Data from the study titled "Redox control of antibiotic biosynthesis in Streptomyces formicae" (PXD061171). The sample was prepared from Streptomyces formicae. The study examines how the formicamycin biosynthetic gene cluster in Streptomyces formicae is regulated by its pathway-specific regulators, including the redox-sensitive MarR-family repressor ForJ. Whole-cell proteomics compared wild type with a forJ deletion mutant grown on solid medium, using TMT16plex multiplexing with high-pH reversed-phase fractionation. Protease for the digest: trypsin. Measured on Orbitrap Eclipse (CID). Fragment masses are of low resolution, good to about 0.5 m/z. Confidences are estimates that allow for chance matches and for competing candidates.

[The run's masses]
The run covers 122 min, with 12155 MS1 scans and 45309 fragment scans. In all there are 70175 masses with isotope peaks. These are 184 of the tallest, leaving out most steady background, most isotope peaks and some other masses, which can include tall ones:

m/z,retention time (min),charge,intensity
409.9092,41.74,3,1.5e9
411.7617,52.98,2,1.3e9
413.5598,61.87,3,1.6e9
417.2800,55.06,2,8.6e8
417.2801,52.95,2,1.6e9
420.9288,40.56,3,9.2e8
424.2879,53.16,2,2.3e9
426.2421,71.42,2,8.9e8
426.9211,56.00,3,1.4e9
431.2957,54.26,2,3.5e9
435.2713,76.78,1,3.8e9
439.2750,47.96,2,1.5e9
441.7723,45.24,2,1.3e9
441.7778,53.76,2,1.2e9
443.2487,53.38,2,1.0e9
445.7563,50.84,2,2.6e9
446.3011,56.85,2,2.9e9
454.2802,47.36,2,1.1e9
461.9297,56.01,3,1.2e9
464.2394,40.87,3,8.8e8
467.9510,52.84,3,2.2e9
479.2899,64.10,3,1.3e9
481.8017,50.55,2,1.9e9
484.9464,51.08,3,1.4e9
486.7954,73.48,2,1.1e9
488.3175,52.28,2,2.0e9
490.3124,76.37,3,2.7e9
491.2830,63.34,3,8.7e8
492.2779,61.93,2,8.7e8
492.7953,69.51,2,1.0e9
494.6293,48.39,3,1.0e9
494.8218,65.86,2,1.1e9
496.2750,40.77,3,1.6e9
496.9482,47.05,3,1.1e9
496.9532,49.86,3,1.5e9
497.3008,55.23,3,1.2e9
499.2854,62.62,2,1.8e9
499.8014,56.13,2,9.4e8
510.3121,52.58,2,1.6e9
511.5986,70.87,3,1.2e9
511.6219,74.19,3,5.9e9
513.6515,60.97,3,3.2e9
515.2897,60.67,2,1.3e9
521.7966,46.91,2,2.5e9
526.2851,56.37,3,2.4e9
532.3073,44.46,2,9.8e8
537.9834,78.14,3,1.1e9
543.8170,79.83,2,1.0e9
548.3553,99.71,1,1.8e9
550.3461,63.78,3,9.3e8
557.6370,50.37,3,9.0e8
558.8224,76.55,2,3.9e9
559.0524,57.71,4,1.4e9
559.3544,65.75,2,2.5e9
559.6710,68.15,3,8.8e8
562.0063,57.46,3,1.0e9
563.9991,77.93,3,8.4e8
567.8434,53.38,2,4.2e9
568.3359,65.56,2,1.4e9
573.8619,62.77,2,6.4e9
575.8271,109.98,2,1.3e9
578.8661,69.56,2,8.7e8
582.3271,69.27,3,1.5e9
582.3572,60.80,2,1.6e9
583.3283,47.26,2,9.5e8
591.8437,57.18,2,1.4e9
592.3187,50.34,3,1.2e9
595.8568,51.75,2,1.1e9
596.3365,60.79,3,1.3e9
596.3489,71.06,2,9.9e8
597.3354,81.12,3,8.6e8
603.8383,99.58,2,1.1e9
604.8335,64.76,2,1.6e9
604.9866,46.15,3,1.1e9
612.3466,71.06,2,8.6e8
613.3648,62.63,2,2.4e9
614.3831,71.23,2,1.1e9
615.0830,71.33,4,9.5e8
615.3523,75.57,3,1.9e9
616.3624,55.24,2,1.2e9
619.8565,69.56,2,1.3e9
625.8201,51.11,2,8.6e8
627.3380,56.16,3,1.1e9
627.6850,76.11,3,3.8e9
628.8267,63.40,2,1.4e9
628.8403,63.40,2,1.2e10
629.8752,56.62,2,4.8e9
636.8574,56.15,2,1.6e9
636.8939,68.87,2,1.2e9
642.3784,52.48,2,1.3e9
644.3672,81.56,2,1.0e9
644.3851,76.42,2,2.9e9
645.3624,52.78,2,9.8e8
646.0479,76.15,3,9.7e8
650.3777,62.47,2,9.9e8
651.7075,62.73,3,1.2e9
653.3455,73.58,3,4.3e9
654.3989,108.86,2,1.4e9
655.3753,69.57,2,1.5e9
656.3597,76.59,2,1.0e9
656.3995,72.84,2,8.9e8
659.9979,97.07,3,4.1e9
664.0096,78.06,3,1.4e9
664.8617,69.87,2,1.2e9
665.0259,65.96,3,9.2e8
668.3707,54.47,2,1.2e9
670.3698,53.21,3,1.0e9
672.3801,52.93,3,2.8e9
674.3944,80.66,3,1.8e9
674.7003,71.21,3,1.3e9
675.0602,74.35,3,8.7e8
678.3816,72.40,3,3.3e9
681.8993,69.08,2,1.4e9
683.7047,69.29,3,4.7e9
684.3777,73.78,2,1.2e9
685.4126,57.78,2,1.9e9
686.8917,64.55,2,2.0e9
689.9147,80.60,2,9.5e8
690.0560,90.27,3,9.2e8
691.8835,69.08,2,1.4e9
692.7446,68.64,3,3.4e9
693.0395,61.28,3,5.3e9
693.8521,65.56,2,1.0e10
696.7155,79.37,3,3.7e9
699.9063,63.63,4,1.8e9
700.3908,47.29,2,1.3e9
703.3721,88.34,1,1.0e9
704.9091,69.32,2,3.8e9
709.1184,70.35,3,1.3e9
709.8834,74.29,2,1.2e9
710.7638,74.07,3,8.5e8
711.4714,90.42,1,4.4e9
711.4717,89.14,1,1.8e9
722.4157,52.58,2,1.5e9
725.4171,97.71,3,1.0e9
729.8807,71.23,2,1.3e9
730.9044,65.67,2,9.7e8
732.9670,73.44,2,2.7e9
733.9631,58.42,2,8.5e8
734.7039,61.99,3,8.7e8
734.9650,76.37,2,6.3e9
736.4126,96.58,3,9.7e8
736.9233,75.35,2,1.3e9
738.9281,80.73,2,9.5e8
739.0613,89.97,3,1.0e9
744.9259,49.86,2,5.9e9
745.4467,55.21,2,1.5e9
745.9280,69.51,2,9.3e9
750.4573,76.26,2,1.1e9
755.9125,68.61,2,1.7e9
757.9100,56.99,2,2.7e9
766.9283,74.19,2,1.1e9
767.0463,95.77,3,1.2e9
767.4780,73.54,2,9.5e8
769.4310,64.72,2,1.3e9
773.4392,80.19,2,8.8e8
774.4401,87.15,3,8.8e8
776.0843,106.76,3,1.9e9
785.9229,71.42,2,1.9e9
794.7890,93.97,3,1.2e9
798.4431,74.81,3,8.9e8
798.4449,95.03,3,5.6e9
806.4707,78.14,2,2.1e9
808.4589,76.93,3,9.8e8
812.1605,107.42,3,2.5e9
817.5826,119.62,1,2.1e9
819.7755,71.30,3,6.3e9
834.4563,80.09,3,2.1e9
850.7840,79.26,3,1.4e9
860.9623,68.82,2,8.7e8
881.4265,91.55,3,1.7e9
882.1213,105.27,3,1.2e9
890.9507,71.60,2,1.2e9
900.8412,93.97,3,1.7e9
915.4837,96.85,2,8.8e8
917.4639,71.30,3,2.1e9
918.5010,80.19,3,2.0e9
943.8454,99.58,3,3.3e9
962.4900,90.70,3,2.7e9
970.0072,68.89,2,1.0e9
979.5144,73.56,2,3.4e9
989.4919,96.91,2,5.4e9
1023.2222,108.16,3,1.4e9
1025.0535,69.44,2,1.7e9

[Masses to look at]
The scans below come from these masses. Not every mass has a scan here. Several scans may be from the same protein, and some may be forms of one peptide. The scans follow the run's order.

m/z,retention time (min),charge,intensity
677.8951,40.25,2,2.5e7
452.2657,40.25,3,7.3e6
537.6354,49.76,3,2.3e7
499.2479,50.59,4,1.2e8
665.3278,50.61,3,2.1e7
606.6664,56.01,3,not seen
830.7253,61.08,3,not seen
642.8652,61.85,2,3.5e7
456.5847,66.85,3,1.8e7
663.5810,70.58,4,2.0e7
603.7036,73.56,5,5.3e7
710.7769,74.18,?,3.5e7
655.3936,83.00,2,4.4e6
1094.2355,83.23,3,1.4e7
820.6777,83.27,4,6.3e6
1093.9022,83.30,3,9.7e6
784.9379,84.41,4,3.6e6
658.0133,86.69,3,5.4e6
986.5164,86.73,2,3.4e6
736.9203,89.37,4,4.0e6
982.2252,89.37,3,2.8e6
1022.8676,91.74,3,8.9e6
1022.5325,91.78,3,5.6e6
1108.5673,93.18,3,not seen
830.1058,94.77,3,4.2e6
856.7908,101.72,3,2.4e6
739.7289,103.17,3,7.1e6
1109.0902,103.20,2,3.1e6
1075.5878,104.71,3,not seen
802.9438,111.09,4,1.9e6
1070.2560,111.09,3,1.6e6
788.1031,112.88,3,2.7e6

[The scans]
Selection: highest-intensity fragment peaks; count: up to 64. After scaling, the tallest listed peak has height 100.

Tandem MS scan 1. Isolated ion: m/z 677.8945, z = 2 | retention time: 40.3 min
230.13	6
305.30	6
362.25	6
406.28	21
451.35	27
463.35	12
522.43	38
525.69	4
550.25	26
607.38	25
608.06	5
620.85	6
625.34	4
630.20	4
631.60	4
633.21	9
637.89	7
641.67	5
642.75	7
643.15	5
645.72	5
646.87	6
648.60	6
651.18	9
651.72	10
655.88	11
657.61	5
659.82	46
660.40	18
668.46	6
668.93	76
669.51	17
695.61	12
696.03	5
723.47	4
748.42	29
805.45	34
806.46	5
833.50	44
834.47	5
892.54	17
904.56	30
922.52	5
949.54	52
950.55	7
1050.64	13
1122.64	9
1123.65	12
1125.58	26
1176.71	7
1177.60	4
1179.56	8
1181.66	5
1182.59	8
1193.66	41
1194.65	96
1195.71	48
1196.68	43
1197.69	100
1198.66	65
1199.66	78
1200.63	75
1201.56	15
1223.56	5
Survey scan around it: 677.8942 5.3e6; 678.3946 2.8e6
Fragment matches: b1 406.28; y1 451.35; b2 463.35; y2 522.43; b3 550.25; b4 607.38; prec-H2O++ 668.93; y4 748.42; y5 805.45; y5 isotope 806.46; b6 833.50; b6 isotope 834.47; y6 892.54; b7 904.56; y7 949.54; y7 isotope 950.55
Sequence: (+304.21)-TGSGPEAK(+304.21), high

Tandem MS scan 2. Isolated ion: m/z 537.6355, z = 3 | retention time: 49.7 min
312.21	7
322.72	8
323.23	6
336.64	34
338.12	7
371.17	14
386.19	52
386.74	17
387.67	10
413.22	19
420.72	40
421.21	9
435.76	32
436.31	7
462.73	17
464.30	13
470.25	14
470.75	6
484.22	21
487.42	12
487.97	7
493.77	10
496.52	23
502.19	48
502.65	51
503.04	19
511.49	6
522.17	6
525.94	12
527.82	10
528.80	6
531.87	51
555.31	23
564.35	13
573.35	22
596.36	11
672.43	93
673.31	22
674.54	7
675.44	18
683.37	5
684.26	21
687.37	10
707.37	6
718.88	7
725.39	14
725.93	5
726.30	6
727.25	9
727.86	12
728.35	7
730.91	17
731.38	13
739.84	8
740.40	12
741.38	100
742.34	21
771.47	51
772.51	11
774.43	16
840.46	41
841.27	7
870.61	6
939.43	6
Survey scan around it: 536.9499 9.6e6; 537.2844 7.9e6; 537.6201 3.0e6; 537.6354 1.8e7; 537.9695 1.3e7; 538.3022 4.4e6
Fragment matches: y2 312.21; y7++ 371.17; y3 413.22; y8++ 420.72; b7++ 435.76; b8++ 464.30; y9++ 470.25; y4 484.22; prec-H2O+++ 531.87; y5 555.31; b10++ 564.35; b4 573.35; b5 672.43; b5 isotope 673.31; y6 684.26; b13++ 718.88; y7 741.38; y7 isotope 742.34; b6 771.47; b6 isotope 772.51; y8 840.46; y8 isotope 841.27; b7 870.61; y9 939.43
Sequence: (+304.21)-GGPGVVVGEAATHR, high

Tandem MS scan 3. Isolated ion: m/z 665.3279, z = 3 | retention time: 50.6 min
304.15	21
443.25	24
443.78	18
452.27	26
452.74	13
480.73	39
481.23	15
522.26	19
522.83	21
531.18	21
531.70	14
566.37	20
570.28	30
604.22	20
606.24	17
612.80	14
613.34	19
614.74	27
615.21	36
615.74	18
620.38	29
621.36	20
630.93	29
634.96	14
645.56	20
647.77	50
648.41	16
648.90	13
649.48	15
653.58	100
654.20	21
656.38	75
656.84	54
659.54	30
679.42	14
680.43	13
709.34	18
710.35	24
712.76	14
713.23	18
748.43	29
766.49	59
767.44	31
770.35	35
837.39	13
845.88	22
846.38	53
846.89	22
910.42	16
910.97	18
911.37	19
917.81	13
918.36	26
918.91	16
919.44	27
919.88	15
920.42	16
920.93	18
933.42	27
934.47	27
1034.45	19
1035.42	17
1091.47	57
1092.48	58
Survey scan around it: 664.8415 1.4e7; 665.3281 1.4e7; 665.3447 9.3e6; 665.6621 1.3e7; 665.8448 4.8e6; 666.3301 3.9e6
Fragment matches: y2 304.15; b1 452.27; b6++ 480.73; b2 566.37; y4 570.28; b8++ 612.80; y10++ 615.21; b9++ 648.41; prec-H2O+++ 659.54; b3 679.42; b4-H2O 748.43; b4 766.49; b4 isotope 767.44; y6 770.35; b12++ 846.38; b13++ 910.42; y7 933.42; y8 1034.45; y9 1091.47
Sequence: (+304.21)-FNLSHGTYAEHEER, high

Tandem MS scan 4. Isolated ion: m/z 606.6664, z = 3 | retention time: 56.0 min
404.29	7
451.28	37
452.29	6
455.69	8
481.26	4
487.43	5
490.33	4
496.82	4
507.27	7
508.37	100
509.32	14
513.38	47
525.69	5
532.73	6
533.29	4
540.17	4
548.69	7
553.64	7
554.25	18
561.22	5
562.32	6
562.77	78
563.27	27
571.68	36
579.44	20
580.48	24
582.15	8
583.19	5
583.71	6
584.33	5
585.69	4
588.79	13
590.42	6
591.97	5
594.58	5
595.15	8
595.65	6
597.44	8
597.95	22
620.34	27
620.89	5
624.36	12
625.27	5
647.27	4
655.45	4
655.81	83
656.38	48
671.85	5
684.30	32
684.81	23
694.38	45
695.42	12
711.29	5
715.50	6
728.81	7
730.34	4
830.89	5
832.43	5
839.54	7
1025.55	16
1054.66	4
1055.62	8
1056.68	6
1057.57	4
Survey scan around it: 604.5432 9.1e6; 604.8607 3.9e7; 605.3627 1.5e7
Fragment matches: b1 404.29; y1 451.28; y1 isotope 452.29; y2 508.37; y2 isotope 509.32; b7++ 513.38; y3-NH3 562.32; b8++ 562.77; y3 579.44; y9-H2O++ 588.79; y9++ 597.95; b9++ 620.34; b3 624.36; b3 isotope 625.27; b10++ 655.81; b11++ 684.30; y4 694.38; y4 isotope 695.42; b5 839.54; b7 1025.55
Sequence: (+304.21)-VGYSQADVDAGK(+304.21), high

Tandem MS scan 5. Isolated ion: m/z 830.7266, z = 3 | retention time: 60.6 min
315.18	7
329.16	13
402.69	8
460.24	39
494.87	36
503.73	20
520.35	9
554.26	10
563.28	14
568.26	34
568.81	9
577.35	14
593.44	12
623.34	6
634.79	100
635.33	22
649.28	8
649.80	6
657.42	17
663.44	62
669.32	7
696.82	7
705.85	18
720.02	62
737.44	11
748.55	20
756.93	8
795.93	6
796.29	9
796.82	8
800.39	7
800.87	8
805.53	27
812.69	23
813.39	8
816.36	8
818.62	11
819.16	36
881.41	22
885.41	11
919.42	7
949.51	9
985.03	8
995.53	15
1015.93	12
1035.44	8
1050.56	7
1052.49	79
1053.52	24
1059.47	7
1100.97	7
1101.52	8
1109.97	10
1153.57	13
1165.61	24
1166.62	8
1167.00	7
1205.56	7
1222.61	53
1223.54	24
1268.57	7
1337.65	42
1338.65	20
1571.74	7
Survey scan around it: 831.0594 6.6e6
Fragment matches: b3++ 329.16; b4++ 402.69; y4 460.24; b6++ 503.73; b2 520.35; b7++ 577.35; y5 623.34; b8++ 634.79; b3 657.42; b9++ 663.44; y13++ 669.32; b10++ 720.02; y6 737.44; b11++ 748.55; b12++ 805.53; y8 881.41; b5 919.42; y9 995.53; b16++ 1015.93; y10-NH3 1035.44; b17-H2O++ 1050.56; y10 1052.49; y10 isotope 1053.52; b17++ 1059.47; b18-H2O++ 1100.97; b18++ 1109.97; b7 1153.57; y11 1165.61; y11 isotope 1166.62; y12-NH3 1205.56; y12 1222.61; y12 isotope 1223.54; b8 1268.57; y13 1337.65; y13 isotope 1338.65; y15 1571.74
Sequence: (+304.21)-NTHFDSFDGIGNGSNYSTPR, high

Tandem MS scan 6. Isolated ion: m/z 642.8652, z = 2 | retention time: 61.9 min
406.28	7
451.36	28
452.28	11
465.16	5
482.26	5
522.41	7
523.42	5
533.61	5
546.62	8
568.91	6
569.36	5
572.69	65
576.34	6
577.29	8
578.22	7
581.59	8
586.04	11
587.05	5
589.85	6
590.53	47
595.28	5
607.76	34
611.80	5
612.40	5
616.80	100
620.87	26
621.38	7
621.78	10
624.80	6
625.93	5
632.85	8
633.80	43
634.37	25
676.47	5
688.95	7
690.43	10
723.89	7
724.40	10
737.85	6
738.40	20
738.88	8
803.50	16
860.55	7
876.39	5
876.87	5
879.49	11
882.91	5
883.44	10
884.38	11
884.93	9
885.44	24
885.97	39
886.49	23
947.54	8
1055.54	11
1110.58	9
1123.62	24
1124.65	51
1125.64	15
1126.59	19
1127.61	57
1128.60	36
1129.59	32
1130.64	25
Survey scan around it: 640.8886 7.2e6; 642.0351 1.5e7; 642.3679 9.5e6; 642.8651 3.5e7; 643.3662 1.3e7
Fragment matches: b1 406.28; y4-NH3 465.16; y4 482.26; b3 577.29; y5 595.28; prec-H2O++ 633.80; b4 690.43; b5 803.50; b6 860.55; y8 879.49; b7 947.54; b8 1110.58
Sequence: (+304.21)-TNGLLGSYR, fairly high

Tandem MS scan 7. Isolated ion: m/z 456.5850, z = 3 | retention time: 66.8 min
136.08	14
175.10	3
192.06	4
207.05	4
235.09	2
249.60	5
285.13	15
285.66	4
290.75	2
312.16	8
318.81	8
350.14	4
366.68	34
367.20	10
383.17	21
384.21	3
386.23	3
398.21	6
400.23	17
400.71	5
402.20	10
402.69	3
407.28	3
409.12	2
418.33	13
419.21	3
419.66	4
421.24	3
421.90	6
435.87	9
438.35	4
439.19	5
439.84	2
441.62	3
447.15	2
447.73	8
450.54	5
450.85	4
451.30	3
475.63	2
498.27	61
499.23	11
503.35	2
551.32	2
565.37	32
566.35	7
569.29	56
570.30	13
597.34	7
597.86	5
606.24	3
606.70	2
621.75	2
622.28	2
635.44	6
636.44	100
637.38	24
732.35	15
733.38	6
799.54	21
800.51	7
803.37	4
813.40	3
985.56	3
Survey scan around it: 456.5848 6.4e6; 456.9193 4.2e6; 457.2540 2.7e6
Fragment matches: Imm-Y 136.08; y1 175.10; y4++ 249.60; y5++ 285.13; y2 312.16; y6++ 366.68; y3 383.17; y3 isotope 384.21; b4++ 400.23; y7++ 402.20; b1 418.33; b1 isotope 419.21; b5++ 435.87; y4 498.27; y4 isotope 499.23; b2 565.37; b2 isotope 566.35; y5 569.29; y5 isotope 570.30; b8++ 597.34; b3 636.44; b3 isotope 637.38; y6 732.35; y6 isotope 733.38; b4 799.54; b4 isotope 800.51; y7 803.37; b6 985.56
Sequence: (+304.21)-LFAYADAHR, high

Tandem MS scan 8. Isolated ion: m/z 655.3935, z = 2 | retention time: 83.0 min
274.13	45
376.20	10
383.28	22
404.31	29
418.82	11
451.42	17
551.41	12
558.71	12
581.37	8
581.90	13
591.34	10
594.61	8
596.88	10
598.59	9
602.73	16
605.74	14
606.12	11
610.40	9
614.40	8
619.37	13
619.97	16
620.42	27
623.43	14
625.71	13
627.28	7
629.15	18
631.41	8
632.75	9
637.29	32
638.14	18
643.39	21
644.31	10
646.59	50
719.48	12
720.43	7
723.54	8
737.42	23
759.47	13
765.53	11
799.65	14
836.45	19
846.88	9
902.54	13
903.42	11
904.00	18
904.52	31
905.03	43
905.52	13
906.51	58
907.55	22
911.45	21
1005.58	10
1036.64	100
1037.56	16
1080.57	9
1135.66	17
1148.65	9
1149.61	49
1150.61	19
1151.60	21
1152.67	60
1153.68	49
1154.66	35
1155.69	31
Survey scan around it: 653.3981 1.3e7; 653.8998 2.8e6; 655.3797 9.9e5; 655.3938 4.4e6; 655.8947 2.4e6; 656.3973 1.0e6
Fragment matches: y2 274.13; a1 376.20; b1 404.31; b2 551.41; a3 610.40; b3-H2O 620.42; prec-H2O++ 646.59; b4-H2O 719.48; b4 737.42; y7 759.47; b5 836.45; y8 906.51; b7 1036.64; b7 isotope 1037.56; b8 1135.66
Sequence: (+304.21)-VFSVVAEVR, high

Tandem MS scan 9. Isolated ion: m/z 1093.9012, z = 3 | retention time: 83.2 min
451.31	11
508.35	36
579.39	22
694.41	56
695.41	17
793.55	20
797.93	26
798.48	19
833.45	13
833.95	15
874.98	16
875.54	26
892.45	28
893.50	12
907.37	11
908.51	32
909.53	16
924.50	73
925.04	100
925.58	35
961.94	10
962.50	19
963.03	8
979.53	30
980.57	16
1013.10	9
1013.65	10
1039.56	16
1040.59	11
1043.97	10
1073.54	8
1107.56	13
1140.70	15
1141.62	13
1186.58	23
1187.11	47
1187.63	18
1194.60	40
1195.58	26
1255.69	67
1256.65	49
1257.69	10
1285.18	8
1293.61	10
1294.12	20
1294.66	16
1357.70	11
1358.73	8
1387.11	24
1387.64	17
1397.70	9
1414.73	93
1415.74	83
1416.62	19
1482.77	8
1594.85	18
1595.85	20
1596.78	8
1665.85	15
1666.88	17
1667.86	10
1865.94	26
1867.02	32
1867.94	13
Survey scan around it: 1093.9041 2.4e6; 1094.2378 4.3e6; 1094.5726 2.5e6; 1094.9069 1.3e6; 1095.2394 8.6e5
Relative to scan 4, the neutral mass is about 1461.70 Da heavier. The peaks in common include scan 4's y1, y2, y3 and y4. Shifted by that mass, divided by the ion's charge: scan 4's b1 to 1865.94 (b15 here), b8++ to 1294.12 (b22++ here), b10++ to 1387.11 (b24++ here).
Fragment matches: y1 451.31; y2 508.35; y3 579.39; y4 694.41; y4 isotope 695.41; y5 793.55; b12++ 797.93; b13++ 833.45; b14-H2O++ 874.98; b6 892.45; b6 isotope 893.50; y6 908.51; y6 isotope 909.53; b15-H2O++ 924.50; b16++ 961.94; y7 979.53; y7 isotope 980.57; y17++ 1013.10; b7 1039.56; b7 isotope 1040.59; b17++ 1043.97; y8 1107.56; b8 1140.70; b8 isotope 1141.62; b20++ 1186.58; y9 1194.60; y9 isotope 1195.58; b9 1255.69; b9 isotope 1256.65; b22++ 1294.12; y10 1357.70; y10 isotope 1358.73; b24++ 1387.11; y11-NH3 1397.70; y11 1414.73; y11 isotope 1415.74; b12 1594.85; b12 isotope 1595.85; b13 1665.85; b13 isotope 1666.88; b15 1865.94; b15 isotope 1867.02
Sequence: (+304.21)-TVSSNVFTDPEIATVGYSQADVDAGK(+304.21), high

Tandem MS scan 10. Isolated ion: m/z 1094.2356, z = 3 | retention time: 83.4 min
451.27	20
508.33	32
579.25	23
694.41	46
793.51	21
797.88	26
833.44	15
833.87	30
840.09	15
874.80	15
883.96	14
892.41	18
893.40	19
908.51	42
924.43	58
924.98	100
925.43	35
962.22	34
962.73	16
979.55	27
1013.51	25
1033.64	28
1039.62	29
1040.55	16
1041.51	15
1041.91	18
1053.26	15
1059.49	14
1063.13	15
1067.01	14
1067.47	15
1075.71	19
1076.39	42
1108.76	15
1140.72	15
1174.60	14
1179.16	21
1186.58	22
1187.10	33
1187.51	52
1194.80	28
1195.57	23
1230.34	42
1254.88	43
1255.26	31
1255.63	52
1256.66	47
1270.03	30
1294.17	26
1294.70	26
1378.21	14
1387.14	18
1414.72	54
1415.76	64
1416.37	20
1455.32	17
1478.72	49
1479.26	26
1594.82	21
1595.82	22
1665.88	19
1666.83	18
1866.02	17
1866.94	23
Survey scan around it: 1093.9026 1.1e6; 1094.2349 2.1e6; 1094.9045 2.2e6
Fragment matches: y1 451.27; y2 508.33; y3 579.25; y4 694.41; y5 793.51; b12++ 797.88; b13++ 833.87; b14++ 883.96; b6 892.41; y6 908.51; b15-H2O++ 924.43; b16++ 962.22; y7 979.55; y17++ 1013.51; b7 1039.62; b7 isotope 1040.55; b8 1140.72; b20++ 1187.10; y20++ 1194.80; b9 1255.63; b9 isotope 1256.66; b24++ 1387.14; y11 1414.72; b12 1594.82; b12 isotope 1595.82; b13 1665.88; b13 isotope 1666.83; b15 1866.02; b15 isotope 1866.94
Sequence: (+304.21)-TVSSNVFTDPEIATVGYSQADVDAGK(+304.21) as its M+1 isotope, medium / (+304.21)-TVSSNVFTDPEIATVGYSQ(+0.98)ADVDAGK(+304.21), very low

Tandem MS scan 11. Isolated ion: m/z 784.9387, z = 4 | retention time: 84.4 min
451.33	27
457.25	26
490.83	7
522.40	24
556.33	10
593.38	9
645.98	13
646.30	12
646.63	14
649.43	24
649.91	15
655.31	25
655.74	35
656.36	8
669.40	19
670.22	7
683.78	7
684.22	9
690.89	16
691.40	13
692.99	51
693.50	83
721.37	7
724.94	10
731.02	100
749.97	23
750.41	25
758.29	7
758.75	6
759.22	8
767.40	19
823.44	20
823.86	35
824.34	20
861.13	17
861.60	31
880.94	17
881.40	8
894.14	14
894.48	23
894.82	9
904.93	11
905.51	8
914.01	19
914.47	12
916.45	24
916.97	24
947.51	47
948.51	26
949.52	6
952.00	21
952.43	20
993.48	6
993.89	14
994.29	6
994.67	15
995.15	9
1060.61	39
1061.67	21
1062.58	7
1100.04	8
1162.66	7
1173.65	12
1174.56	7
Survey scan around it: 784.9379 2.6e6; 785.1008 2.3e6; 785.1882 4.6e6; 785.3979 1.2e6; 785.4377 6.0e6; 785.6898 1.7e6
Fragment matches: y4 457.25; b4++ 490.83; y5 556.33; y6 669.40; y6 isotope 670.22; b14+++ 693.50; b15+++ 731.02; y20+++ 758.29; y7-NH3 767.40; b17+++ 823.86; b11-H2O++ or b18+++ 861.60; b12++ 914.01; y8 947.51; y8 isotope 948.51; y9 1060.61; y9 isotope 1061.67; y10 1173.65; y10 isotope 1174.56
Sequence: (+304.21)-AGK(+304.21)DEVTAPVYSHLIYDIVPGQR, high

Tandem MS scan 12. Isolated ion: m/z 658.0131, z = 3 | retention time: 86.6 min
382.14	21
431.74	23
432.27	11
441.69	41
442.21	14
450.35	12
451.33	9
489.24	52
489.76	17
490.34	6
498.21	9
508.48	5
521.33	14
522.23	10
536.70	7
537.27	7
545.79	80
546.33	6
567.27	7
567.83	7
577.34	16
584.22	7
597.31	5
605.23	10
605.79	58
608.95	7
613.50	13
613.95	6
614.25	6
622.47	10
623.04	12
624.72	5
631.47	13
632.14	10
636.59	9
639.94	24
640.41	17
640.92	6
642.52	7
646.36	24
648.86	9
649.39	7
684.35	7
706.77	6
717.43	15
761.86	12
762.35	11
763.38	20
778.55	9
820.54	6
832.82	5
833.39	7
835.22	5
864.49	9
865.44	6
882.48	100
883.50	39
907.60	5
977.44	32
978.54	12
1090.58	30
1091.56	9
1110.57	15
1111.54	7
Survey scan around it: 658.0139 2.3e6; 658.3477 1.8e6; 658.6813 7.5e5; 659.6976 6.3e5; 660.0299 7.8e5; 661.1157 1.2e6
Fragment matches: y7++ 441.69; y3 450.35; b6++ or y8-H2O++ 489.24; y8++ 498.21; y4 521.33; b7++ 545.79; b3 577.34; y10++ 605.79; y5 684.35; b10-H2O++ 717.43; b11++ 761.86; b4 763.38; y7-H2O 864.49; y7 882.48; y7 isotope 883.50; b6 977.44; b6 isotope 978.54; b7 1090.58; b7 isotope 1091.56; y9 1110.57; y9 isotope 1111.54
Sequence: (+304.21)-GSQWVDLPTYAFQR, high

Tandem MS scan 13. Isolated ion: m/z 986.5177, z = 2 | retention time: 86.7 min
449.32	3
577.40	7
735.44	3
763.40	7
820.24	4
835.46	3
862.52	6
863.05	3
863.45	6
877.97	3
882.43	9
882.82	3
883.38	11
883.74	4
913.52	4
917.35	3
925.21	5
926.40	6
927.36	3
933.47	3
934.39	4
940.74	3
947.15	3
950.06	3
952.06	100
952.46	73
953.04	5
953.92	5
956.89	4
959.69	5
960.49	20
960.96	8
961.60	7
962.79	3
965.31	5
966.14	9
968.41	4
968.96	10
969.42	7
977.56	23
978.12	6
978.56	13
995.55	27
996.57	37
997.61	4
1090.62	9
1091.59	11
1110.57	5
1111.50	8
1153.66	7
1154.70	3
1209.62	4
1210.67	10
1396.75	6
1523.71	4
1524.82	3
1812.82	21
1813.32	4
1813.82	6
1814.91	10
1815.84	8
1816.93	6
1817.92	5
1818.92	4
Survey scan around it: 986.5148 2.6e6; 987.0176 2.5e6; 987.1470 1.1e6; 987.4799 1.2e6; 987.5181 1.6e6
Same neutral mass as scan 12, at another charge and at about the same time. Recurring here: scan 12's b3, b4, b7, y7 and y9.
Fragment matches: b2 449.32; b3 577.40; a4 735.44; b4 763.40; b5 862.52; y7 882.43; b6-NH3 960.49; y8 995.55; b7 1090.62; y9 1110.57; y10 1209.62; y12 1523.71; y12 isotope 1524.82
Sequence: (+304.21)-GSQWVDLPTYAFQR, fairly high

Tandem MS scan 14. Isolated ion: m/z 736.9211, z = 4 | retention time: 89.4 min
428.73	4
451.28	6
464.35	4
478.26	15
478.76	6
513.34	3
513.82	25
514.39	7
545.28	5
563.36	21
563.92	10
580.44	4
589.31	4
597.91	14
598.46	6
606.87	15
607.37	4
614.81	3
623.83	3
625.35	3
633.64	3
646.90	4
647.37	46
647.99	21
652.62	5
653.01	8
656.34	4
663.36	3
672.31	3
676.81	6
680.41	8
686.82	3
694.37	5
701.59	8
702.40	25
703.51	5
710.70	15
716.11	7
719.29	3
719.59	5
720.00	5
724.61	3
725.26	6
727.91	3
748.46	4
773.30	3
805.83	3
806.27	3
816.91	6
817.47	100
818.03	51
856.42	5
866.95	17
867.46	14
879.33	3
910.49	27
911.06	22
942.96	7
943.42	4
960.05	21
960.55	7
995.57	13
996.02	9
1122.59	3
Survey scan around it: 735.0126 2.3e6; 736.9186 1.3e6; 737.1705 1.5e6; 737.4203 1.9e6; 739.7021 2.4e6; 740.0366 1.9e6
Fragment matches: b7++ 478.26; b8++ 513.82; b9++ 563.36; b3 589.31; b10++ 606.87; b11-H2O++ 647.37; b4 702.40; b4 isotope 703.51; y12++ 817.47; y13++ 866.95; y14++ 910.49; y15++ 960.05; y16++ 995.57
Sequence: (+304.21)-GLNLPGVAVSVPALSDK(+304.21)DEADLR, high

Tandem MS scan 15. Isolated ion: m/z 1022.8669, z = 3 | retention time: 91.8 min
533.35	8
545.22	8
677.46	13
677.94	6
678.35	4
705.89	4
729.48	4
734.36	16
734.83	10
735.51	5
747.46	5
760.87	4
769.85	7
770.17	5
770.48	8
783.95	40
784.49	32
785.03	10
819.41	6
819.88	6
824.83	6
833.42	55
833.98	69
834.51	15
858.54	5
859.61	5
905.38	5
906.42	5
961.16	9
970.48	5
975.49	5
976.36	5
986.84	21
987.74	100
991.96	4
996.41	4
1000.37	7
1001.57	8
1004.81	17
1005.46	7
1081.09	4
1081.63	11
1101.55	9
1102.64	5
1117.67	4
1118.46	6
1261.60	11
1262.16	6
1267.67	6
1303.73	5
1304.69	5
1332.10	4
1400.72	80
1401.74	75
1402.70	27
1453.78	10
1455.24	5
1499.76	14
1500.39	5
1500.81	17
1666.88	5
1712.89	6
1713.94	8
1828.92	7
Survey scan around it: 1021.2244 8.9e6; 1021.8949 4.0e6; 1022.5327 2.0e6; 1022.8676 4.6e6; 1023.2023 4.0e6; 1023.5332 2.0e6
Fragment matches: b2 533.35; y5 545.22; b10++ 677.46; b11++ 705.89; b4 729.48; b12++ 734.36; y7 747.46; b13++ 783.95; y16-H2O++ 819.41; b14++ 833.42; b5 858.54; y9 905.38; y10-NH3 1001.57; b18++ 1081.09; b8 1101.55; b8 isotope 1102.64; y11 1117.67; b22++ 1261.60; y12 1303.73; y12 isotope 1304.69; y13 1400.72; y13 isotope 1401.74; y14 1499.76; y17 1712.89
Sequence: (+304.21)-VEPVEAATHDGGVVPWVLSASDEGALR as its M+1 isotope, high

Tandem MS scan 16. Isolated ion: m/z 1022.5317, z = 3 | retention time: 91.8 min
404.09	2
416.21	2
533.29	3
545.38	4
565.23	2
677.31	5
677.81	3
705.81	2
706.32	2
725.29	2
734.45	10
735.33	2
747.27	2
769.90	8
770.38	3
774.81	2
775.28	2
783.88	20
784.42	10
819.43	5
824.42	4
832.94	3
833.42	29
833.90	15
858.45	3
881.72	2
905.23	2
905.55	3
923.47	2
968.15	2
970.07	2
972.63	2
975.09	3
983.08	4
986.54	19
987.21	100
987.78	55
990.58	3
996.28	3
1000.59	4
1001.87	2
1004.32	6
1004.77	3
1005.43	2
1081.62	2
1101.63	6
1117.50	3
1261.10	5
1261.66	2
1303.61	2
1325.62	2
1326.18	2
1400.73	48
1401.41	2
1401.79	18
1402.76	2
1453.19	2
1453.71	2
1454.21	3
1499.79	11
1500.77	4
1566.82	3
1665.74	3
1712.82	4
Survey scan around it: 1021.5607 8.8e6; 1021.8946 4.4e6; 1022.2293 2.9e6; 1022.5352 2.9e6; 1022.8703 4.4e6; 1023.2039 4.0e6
Fragment matches: b2 533.29; y5 545.38; b10++ 677.31; b11++ 705.81; b12++ 734.45; b13++ 783.88; y16-H2O++ 819.43; b14-H2O++ 824.42; b14++ 833.42; b5 858.45; b16++ 975.09; y19++ 983.08; b7 1000.59; b8 1101.63; y11 1117.50; b22++ 1261.10; y13 1400.73; y14 1499.79; y14 isotope 1500.77; b13 1566.82; b14 1665.74; y17 1712.82
Sequence: (+304.21)-VEPVEAATHDGGVVPWVLSASDEGALR, high

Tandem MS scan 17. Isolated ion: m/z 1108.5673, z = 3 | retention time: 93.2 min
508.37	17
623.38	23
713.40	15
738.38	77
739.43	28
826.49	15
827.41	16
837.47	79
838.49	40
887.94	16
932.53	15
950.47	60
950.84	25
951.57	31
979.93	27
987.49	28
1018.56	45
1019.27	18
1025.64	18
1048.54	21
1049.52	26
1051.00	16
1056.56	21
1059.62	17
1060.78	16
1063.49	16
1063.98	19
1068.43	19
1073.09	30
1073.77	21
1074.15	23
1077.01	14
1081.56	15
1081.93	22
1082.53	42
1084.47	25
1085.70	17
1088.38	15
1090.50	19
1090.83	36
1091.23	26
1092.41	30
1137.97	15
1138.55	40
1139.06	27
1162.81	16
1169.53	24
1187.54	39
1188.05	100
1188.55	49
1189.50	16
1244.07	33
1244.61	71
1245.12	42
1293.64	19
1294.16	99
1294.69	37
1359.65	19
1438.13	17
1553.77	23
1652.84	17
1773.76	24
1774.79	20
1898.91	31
Fragment matches: y2 508.37; y3 623.38; y4 738.38; y4 isotope 739.43; y5 837.47; y6-H2O 932.53; y6 950.47; y7 1049.52; y18++ 1068.43; b18++ 1081.93; b7-H2O 1084.47; b19++ 1137.97; y8 1162.81; b20++ 1188.05; b21++ 1244.61; b22++ 1293.64; b10 1359.65; b14 1773.76; b14 isotope 1774.79
Sequence: (+304.21)-QSC(+57.02)GTTYSGLAEDVTTGELVLVDDGK(+304.21), fairly high

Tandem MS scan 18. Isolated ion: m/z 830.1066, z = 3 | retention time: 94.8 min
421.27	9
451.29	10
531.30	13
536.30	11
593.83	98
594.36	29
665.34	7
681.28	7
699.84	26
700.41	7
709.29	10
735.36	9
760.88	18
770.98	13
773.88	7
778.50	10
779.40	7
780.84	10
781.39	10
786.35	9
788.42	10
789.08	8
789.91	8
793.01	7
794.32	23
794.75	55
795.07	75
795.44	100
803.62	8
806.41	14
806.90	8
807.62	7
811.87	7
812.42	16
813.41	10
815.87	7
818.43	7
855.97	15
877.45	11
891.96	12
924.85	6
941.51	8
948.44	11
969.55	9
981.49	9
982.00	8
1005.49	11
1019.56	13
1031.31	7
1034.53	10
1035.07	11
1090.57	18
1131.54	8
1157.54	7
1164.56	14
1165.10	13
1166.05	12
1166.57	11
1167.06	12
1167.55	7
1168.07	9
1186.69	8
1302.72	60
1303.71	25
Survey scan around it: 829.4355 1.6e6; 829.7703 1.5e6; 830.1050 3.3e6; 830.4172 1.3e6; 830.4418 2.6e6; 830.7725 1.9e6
Fragment matches: y3 421.27; y4 536.30; b8++ 593.83; y5 665.34; b10++ 699.84; y13++ 709.29; b11++ 735.36; b12++ 770.98; y14++ 773.88; y6 778.50; b4 788.42; b13++ 806.41; b14++ 855.97; y7 877.45; y8 948.44; y9 1019.56; b17++ 1034.53; y10 1090.57; b19++ 1157.54; b8 1186.69; y12 1302.72; y12 isotope 1303.71
Sequence: (+304.21)-DRVLPGEDPDAAAVLEDVFR, high

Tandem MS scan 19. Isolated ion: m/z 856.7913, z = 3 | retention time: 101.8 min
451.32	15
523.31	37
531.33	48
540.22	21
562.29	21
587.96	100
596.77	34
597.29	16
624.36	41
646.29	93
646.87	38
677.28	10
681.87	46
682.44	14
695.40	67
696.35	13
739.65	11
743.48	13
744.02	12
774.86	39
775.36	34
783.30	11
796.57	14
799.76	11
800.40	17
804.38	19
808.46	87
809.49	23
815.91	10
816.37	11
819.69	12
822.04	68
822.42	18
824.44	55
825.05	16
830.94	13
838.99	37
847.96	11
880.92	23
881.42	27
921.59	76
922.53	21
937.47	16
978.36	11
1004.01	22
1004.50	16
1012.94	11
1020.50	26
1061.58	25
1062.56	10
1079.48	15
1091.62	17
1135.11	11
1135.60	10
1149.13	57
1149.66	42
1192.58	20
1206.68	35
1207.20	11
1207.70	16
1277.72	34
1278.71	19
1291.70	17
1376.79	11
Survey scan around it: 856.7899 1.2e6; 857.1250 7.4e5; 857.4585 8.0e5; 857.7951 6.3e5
Fragment matches: y5 523.31; y16+++ 531.33; b3 562.29; y6 624.36; b11++ 681.87; y7 695.40; y7 isotope 696.35; b12++ 739.65; b13++ 774.86; y8 808.46; y8 isotope 809.49; b14++ 824.44; b15++ 880.92; y9 921.59; y9 isotope 922.53; b16++ 937.47; b7 978.36; y20++ 1004.01; y10 1020.50; y21++ or b8-H2O 1061.58; b8 1079.48; y11 1091.62; b21++ 1149.13; b9 1192.58; y12 1206.68; y13 1277.72; y13 isotope 1278.71; b10 1291.70; y14 1376.79
Sequence: (+304.21)-AADGTEETLVADAVLIATGGHPR, high

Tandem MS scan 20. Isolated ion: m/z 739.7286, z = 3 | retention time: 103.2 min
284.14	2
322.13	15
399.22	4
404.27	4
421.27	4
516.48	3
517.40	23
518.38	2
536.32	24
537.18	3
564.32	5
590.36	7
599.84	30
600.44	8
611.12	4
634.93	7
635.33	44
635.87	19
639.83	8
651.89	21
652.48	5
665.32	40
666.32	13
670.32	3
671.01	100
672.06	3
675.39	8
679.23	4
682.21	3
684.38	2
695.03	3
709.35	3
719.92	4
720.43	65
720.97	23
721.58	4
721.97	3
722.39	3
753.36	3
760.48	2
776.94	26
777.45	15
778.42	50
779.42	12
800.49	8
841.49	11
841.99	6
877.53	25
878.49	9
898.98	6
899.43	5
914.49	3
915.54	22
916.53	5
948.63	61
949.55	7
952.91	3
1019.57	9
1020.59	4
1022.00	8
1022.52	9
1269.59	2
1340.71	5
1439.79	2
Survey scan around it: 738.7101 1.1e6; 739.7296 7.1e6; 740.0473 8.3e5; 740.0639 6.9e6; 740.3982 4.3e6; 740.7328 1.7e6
Compared with scan 18, this peptide measures about 271.13 Da lighter. Recurring here: that scan's y3, y4, y5, y6, y7, y9 and y13++. Moved by the same mass, divided by the ion's charge: scan 18's b4 to 517.40 (b2 here), b8 to 915.54 (b6 here), b11++ to 599.84 (b9++ here), b12++ to 635.33 (b10++ here), b13++ to 671.01 (b11++ here).
Fragment matches: y2 322.13; y3 421.27; b2 517.40; y4 536.32; y4 isotope 537.18; b9++ 599.84; b10++ 635.33; y12++ 651.89; y5 665.32; y5 isotope 666.32; b11++ 671.01; y13++ 709.35; b12++ 720.43; y6-H2O 760.48; b13++ 776.94; y6 778.42; y6 isotope 779.42; b5 800.49; b14++ 841.49; y7 877.53; y7 isotope 878.49; b6 915.54; b6 isotope 916.53; y8 or b16++ 948.63; y9 1019.57; y9 isotope 1020.59; b17++ 1022.52; b10 1269.59; b11 1340.71; b12 1439.79
Sequence: (+304.21)-VLPGEDPDAAAVLEDVFR, high

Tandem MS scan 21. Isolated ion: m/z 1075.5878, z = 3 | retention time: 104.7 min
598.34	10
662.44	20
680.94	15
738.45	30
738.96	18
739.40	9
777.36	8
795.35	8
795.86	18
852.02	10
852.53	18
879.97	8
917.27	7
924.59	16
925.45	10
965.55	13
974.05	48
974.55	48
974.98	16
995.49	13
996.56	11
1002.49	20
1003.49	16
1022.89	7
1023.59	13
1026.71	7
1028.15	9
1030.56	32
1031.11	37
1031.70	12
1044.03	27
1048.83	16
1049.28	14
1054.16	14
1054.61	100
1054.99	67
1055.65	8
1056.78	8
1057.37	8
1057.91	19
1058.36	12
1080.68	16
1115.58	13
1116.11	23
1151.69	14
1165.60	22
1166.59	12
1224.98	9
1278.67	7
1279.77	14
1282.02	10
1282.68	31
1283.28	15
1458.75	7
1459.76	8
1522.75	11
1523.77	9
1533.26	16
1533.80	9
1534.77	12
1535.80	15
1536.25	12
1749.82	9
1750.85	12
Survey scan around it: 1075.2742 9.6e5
Fragment matches: y6 662.44; b7++ 680.94; b8++ 738.45; y7 777.36; b9++ 795.86; b10++ 852.02; y8 924.59; y8 isotope 925.45; b12++ 974.05; y9 995.49; b13++ 1030.56; b15++ 1116.11; y11 1165.60; y11 isotope 1166.59; b17++ 1224.98; y12 1278.67; b18++ 1282.68; b8-NH3 1458.75; y14 1522.75; y14 isotope 1523.77; y16 1749.82; y16 isotope 1750.85
Sequence: (+304.21)-VEK(+304.21)PQAVDNIEDIVAAFDGIM(+15.99)VAR, fairly high

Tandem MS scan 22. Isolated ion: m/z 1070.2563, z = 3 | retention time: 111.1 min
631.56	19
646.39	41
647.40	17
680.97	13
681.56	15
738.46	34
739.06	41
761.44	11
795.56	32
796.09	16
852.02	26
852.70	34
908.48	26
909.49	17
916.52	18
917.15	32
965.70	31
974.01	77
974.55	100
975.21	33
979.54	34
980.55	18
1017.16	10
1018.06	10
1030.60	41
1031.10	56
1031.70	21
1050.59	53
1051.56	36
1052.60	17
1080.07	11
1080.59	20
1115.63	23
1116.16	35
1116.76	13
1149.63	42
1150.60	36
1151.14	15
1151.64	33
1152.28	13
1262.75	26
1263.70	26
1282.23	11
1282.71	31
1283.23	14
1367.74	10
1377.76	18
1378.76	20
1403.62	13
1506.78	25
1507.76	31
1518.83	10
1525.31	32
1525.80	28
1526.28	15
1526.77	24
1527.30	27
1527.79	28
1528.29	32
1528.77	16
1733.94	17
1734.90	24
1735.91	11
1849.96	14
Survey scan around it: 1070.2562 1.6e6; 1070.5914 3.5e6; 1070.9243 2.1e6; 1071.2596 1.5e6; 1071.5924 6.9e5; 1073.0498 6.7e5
Against scan 21, this peptide measures about 15.99 Da lighter. The peaks in common include that scan's b8++, b9++, b10++, b12++, b13++, b15++ and b18++. Shifted by that mass: that scan's y6 to 646.39, y7 to 761.44, y8 to 908.48, y9 to 979.54, y11 to 1149.63.
Fragment matches: b6++ 631.56; y6 646.39; y6 isotope 647.40; b7++ or y13-NH3++ 680.97; b8++ 738.46; y7 761.44; b9++ 795.56; b10++ 852.02; y8 908.48; y8 isotope 909.49; b3 965.70; b12++ 974.01; y9 979.54; y9 isotope 980.55; b13++ 1030.60; y10 1050.59; y10 isotope 1051.56; b14++ 1080.59; b15++ 1115.63; y11 1149.63; y11 isotope 1150.60; b16++ 1151.14; y12 1262.75; y12 isotope 1263.70; b18++ 1282.23; b20++ 1367.74; y13 1377.76; y23++ 1403.62; y14 1506.78; y16 1733.94
Sequence: (+304.21)-VEK(+304.21)PQAVDNIEDIVAAFDGIMVAR, high

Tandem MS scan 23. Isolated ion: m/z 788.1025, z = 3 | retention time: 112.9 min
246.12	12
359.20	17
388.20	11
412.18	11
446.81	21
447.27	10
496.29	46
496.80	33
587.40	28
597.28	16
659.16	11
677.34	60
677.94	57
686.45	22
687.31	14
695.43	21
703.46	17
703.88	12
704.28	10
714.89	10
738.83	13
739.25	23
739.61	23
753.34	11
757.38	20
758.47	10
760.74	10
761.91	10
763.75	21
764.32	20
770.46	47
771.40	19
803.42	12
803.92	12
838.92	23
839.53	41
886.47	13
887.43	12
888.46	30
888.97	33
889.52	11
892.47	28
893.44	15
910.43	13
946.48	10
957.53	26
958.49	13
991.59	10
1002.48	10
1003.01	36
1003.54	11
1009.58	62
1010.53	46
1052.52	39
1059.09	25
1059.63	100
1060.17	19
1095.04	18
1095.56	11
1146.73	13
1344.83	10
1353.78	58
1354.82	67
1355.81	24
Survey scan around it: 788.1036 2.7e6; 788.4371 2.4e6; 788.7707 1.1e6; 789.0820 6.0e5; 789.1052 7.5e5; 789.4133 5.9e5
Fragment matches: y2 246.12; y3 359.20; y5 587.40; y13++ 677.34; y6 686.45; b4 695.43; b12++ 703.46; b13++ 739.25; y7 757.38; y7 isotope 758.47; y15++ 770.46; b14++ 803.42; b15++ 838.92; y8 886.47; b16++ 888.97; b7-H2O 892.47; b7-H2O isotope 893.44; b7 910.43; b17++ 946.48; y9 957.53; y9 isotope 958.49; b8-H2O 991.59; b18++ 1003.01; b8 1009.58; b8 isotope 1010.53; b19++ 1059.09; y13 1353.78
Sequence: (+304.21)-FSGVAGSVPDALAEAVDLIAR, high

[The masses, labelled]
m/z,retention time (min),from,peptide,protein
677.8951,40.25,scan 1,(+304.21)-TGSGPEAK(+304.21),D-alanyl-D-alanine carboxypeptidase (A0A291QCF1)
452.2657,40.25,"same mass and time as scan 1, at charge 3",(+304.21)-TGSGPEAK(+304.21),D-alanyl-D-alanine carboxypeptidase (A0A291QCF1)
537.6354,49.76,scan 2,(+304.21)-GGPGVVVGEAATHR,Malonyl CoA-acyl carrier protein transacylase (A0A291QLL4)
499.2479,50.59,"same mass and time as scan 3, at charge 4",(+304.21)-FNLSHGTYAEHEER,Pyruvate kinase (A0A291Q5B4)
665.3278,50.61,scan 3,(+304.21)-FNLSHGTYAEHEER,Pyruvate kinase (A0A291Q5B4)
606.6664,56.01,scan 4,(+304.21)-VGYSQADVDAGK(+304.21),Dihydrolipoamide dehydrogenase (A0A291QE33)
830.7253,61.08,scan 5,(+304.21)-NTHFDSFDGIGNGSNYSTPR,D-alanyl-D-alanine carboxypeptidase (A0A291QCF1)
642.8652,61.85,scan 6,(+304.21)-TNGLLGSYR,D-alanyl-D-alanine carboxypeptidase (A0A291QCF1)
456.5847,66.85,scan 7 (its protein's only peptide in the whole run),(+304.21)-LFAYADAHR,Catalase (A0A291QJ95) (rests on one peptide)
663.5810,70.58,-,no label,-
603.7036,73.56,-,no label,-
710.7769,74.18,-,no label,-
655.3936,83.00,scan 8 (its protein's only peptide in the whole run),(+304.21)-VFSVVAEVR,DUF4142 domain-containing protein (A0A291QI43) (rests on one peptide)
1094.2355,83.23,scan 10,(+304.21)-TVSSNVFTDPEIATVGYSQADVDAGK(+304.21) as its M+1 isotope (uncertain),Dihydrolipoamide dehydrogenase (A0A291QE33)
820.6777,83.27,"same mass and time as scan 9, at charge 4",(+304.21)-TVSSNVFTDPEIATVGYSQADVDAGK(+304.21),Dihydrolipoamide dehydrogenase (A0A291QE33)
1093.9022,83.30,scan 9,(+304.21)-TVSSNVFTDPEIATVGYSQADVDAGK(+304.21),Dihydrolipoamide dehydrogenase (A0A291QE33)
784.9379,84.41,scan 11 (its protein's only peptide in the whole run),(+304.21)-AGK(+304.21)DEVTAPVYSHLIYDIVPGQR,coaA (rests on one peptide)
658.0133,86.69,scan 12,(+304.21)-GSQWVDLPTYAFQR,Malonyl CoA-acyl carrier protein transacylase (A0A291QLL4)
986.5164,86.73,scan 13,(+304.21)-GSQWVDLPTYAFQR,Malonyl CoA-acyl carrier protein transacylase (A0A291QLL4)
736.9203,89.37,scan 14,(+304.21)-GLNLPGVAVSVPALSDK(+304.21)DEADLR,Pyruvate kinase (A0A291Q5B4)
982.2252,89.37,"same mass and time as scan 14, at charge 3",(+304.21)-GLNLPGVAVSVPALSDK(+304.21)DEADLR,Pyruvate kinase (A0A291Q5B4)
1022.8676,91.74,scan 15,(+304.21)-VEPVEAATHDGGVVPWVLSASDEGALR as its M+1 isotope,Malonyl CoA-acyl carrier protein transacylase (A0A291QLL4)
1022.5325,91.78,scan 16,(+304.21)-VEPVEAATHDGGVVPWVLSASDEGALR,Malonyl CoA-acyl carrier protein transacylase (A0A291QLL4)
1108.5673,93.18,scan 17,(+304.21)-QSC(+57.02)GTTYSGLAEDVTTGELVLVDDGK(+304.21),Pyruvate kinase (A0A291Q5B4)
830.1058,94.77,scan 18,(+304.21)-DRVLPGEDPDAAAVLEDVFR,Dihydrolipoamide dehydrogenase (A0A291QE33)
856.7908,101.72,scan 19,(+304.21)-AADGTEETLVADAVLIATGGHPR,Dihydrolipoamide dehydrogenase (A0A291QE33)
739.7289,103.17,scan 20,(+304.21)-VLPGEDPDAAAVLEDVFR,Dihydrolipoamide dehydrogenase (A0A291QE33)
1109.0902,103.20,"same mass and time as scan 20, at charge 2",(+304.21)-VLPGEDPDAAAVLEDVFR,Dihydrolipoamide dehydrogenase (A0A291QE33)
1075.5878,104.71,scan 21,(+304.21)-VEK(+304.21)PQAVDNIEDIVAAFDGIM(+15.99)VAR,Pyruvate kinase (A0A291Q5B4)
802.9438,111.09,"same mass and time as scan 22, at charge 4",(+304.21)-VEK(+304.21)PQAVDNIEDIVAAFDGIMVAR,Pyruvate kinase (A0A291Q5B4)
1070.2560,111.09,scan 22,(+304.21)-VEK(+304.21)PQAVDNIEDIVAAFDGIMVAR,Pyruvate kinase (A0A291Q5B4)
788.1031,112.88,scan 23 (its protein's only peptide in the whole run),(+304.21)-FSGVAGSVPDALAEAVDLIAR,"Bifunctional protein: zinc-containing alcohol dehydrogenase, quinone oxidoreductase (NADPH:quinone reductase), Similar to arginate lyase (A0A291QLX3) (rests on one peptide)"

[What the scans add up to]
- Scans 1, 5 and 6: 3 peptides of D-alanyl-D-alanine carboxypeptidase (KY5_4136c, A0A291QCF1). These scans cover residues 171-190, 233-241 and 248-255 of its 297 residues.
- Scans 2, 12, 13, 15 and 16: 3 peptides of Malonyl CoA-acyl carrier protein transacylase (KY5_7335, A0A291QLL4). These scans cover residues 558-571, 2403-2416 and 3488-3514 of its 6379 residues.
- Scans 3, 14, 17, 21 and 22: 4 peptides of Pyruvate kinase (KY5_1972c, A0A291Q5B4). These scans cover residues 33-46, 103-128, 156-178 and 219-242 of its 478 residues.
- Scans 4, 9, 10, 18, 19 and 20: 5 peptides of Dihydrolipoamide dehydrogenase (KY5_5052, A0A291QE33). These scans cover residues 144-166, 224-243 and 360-385 of its 482 residues.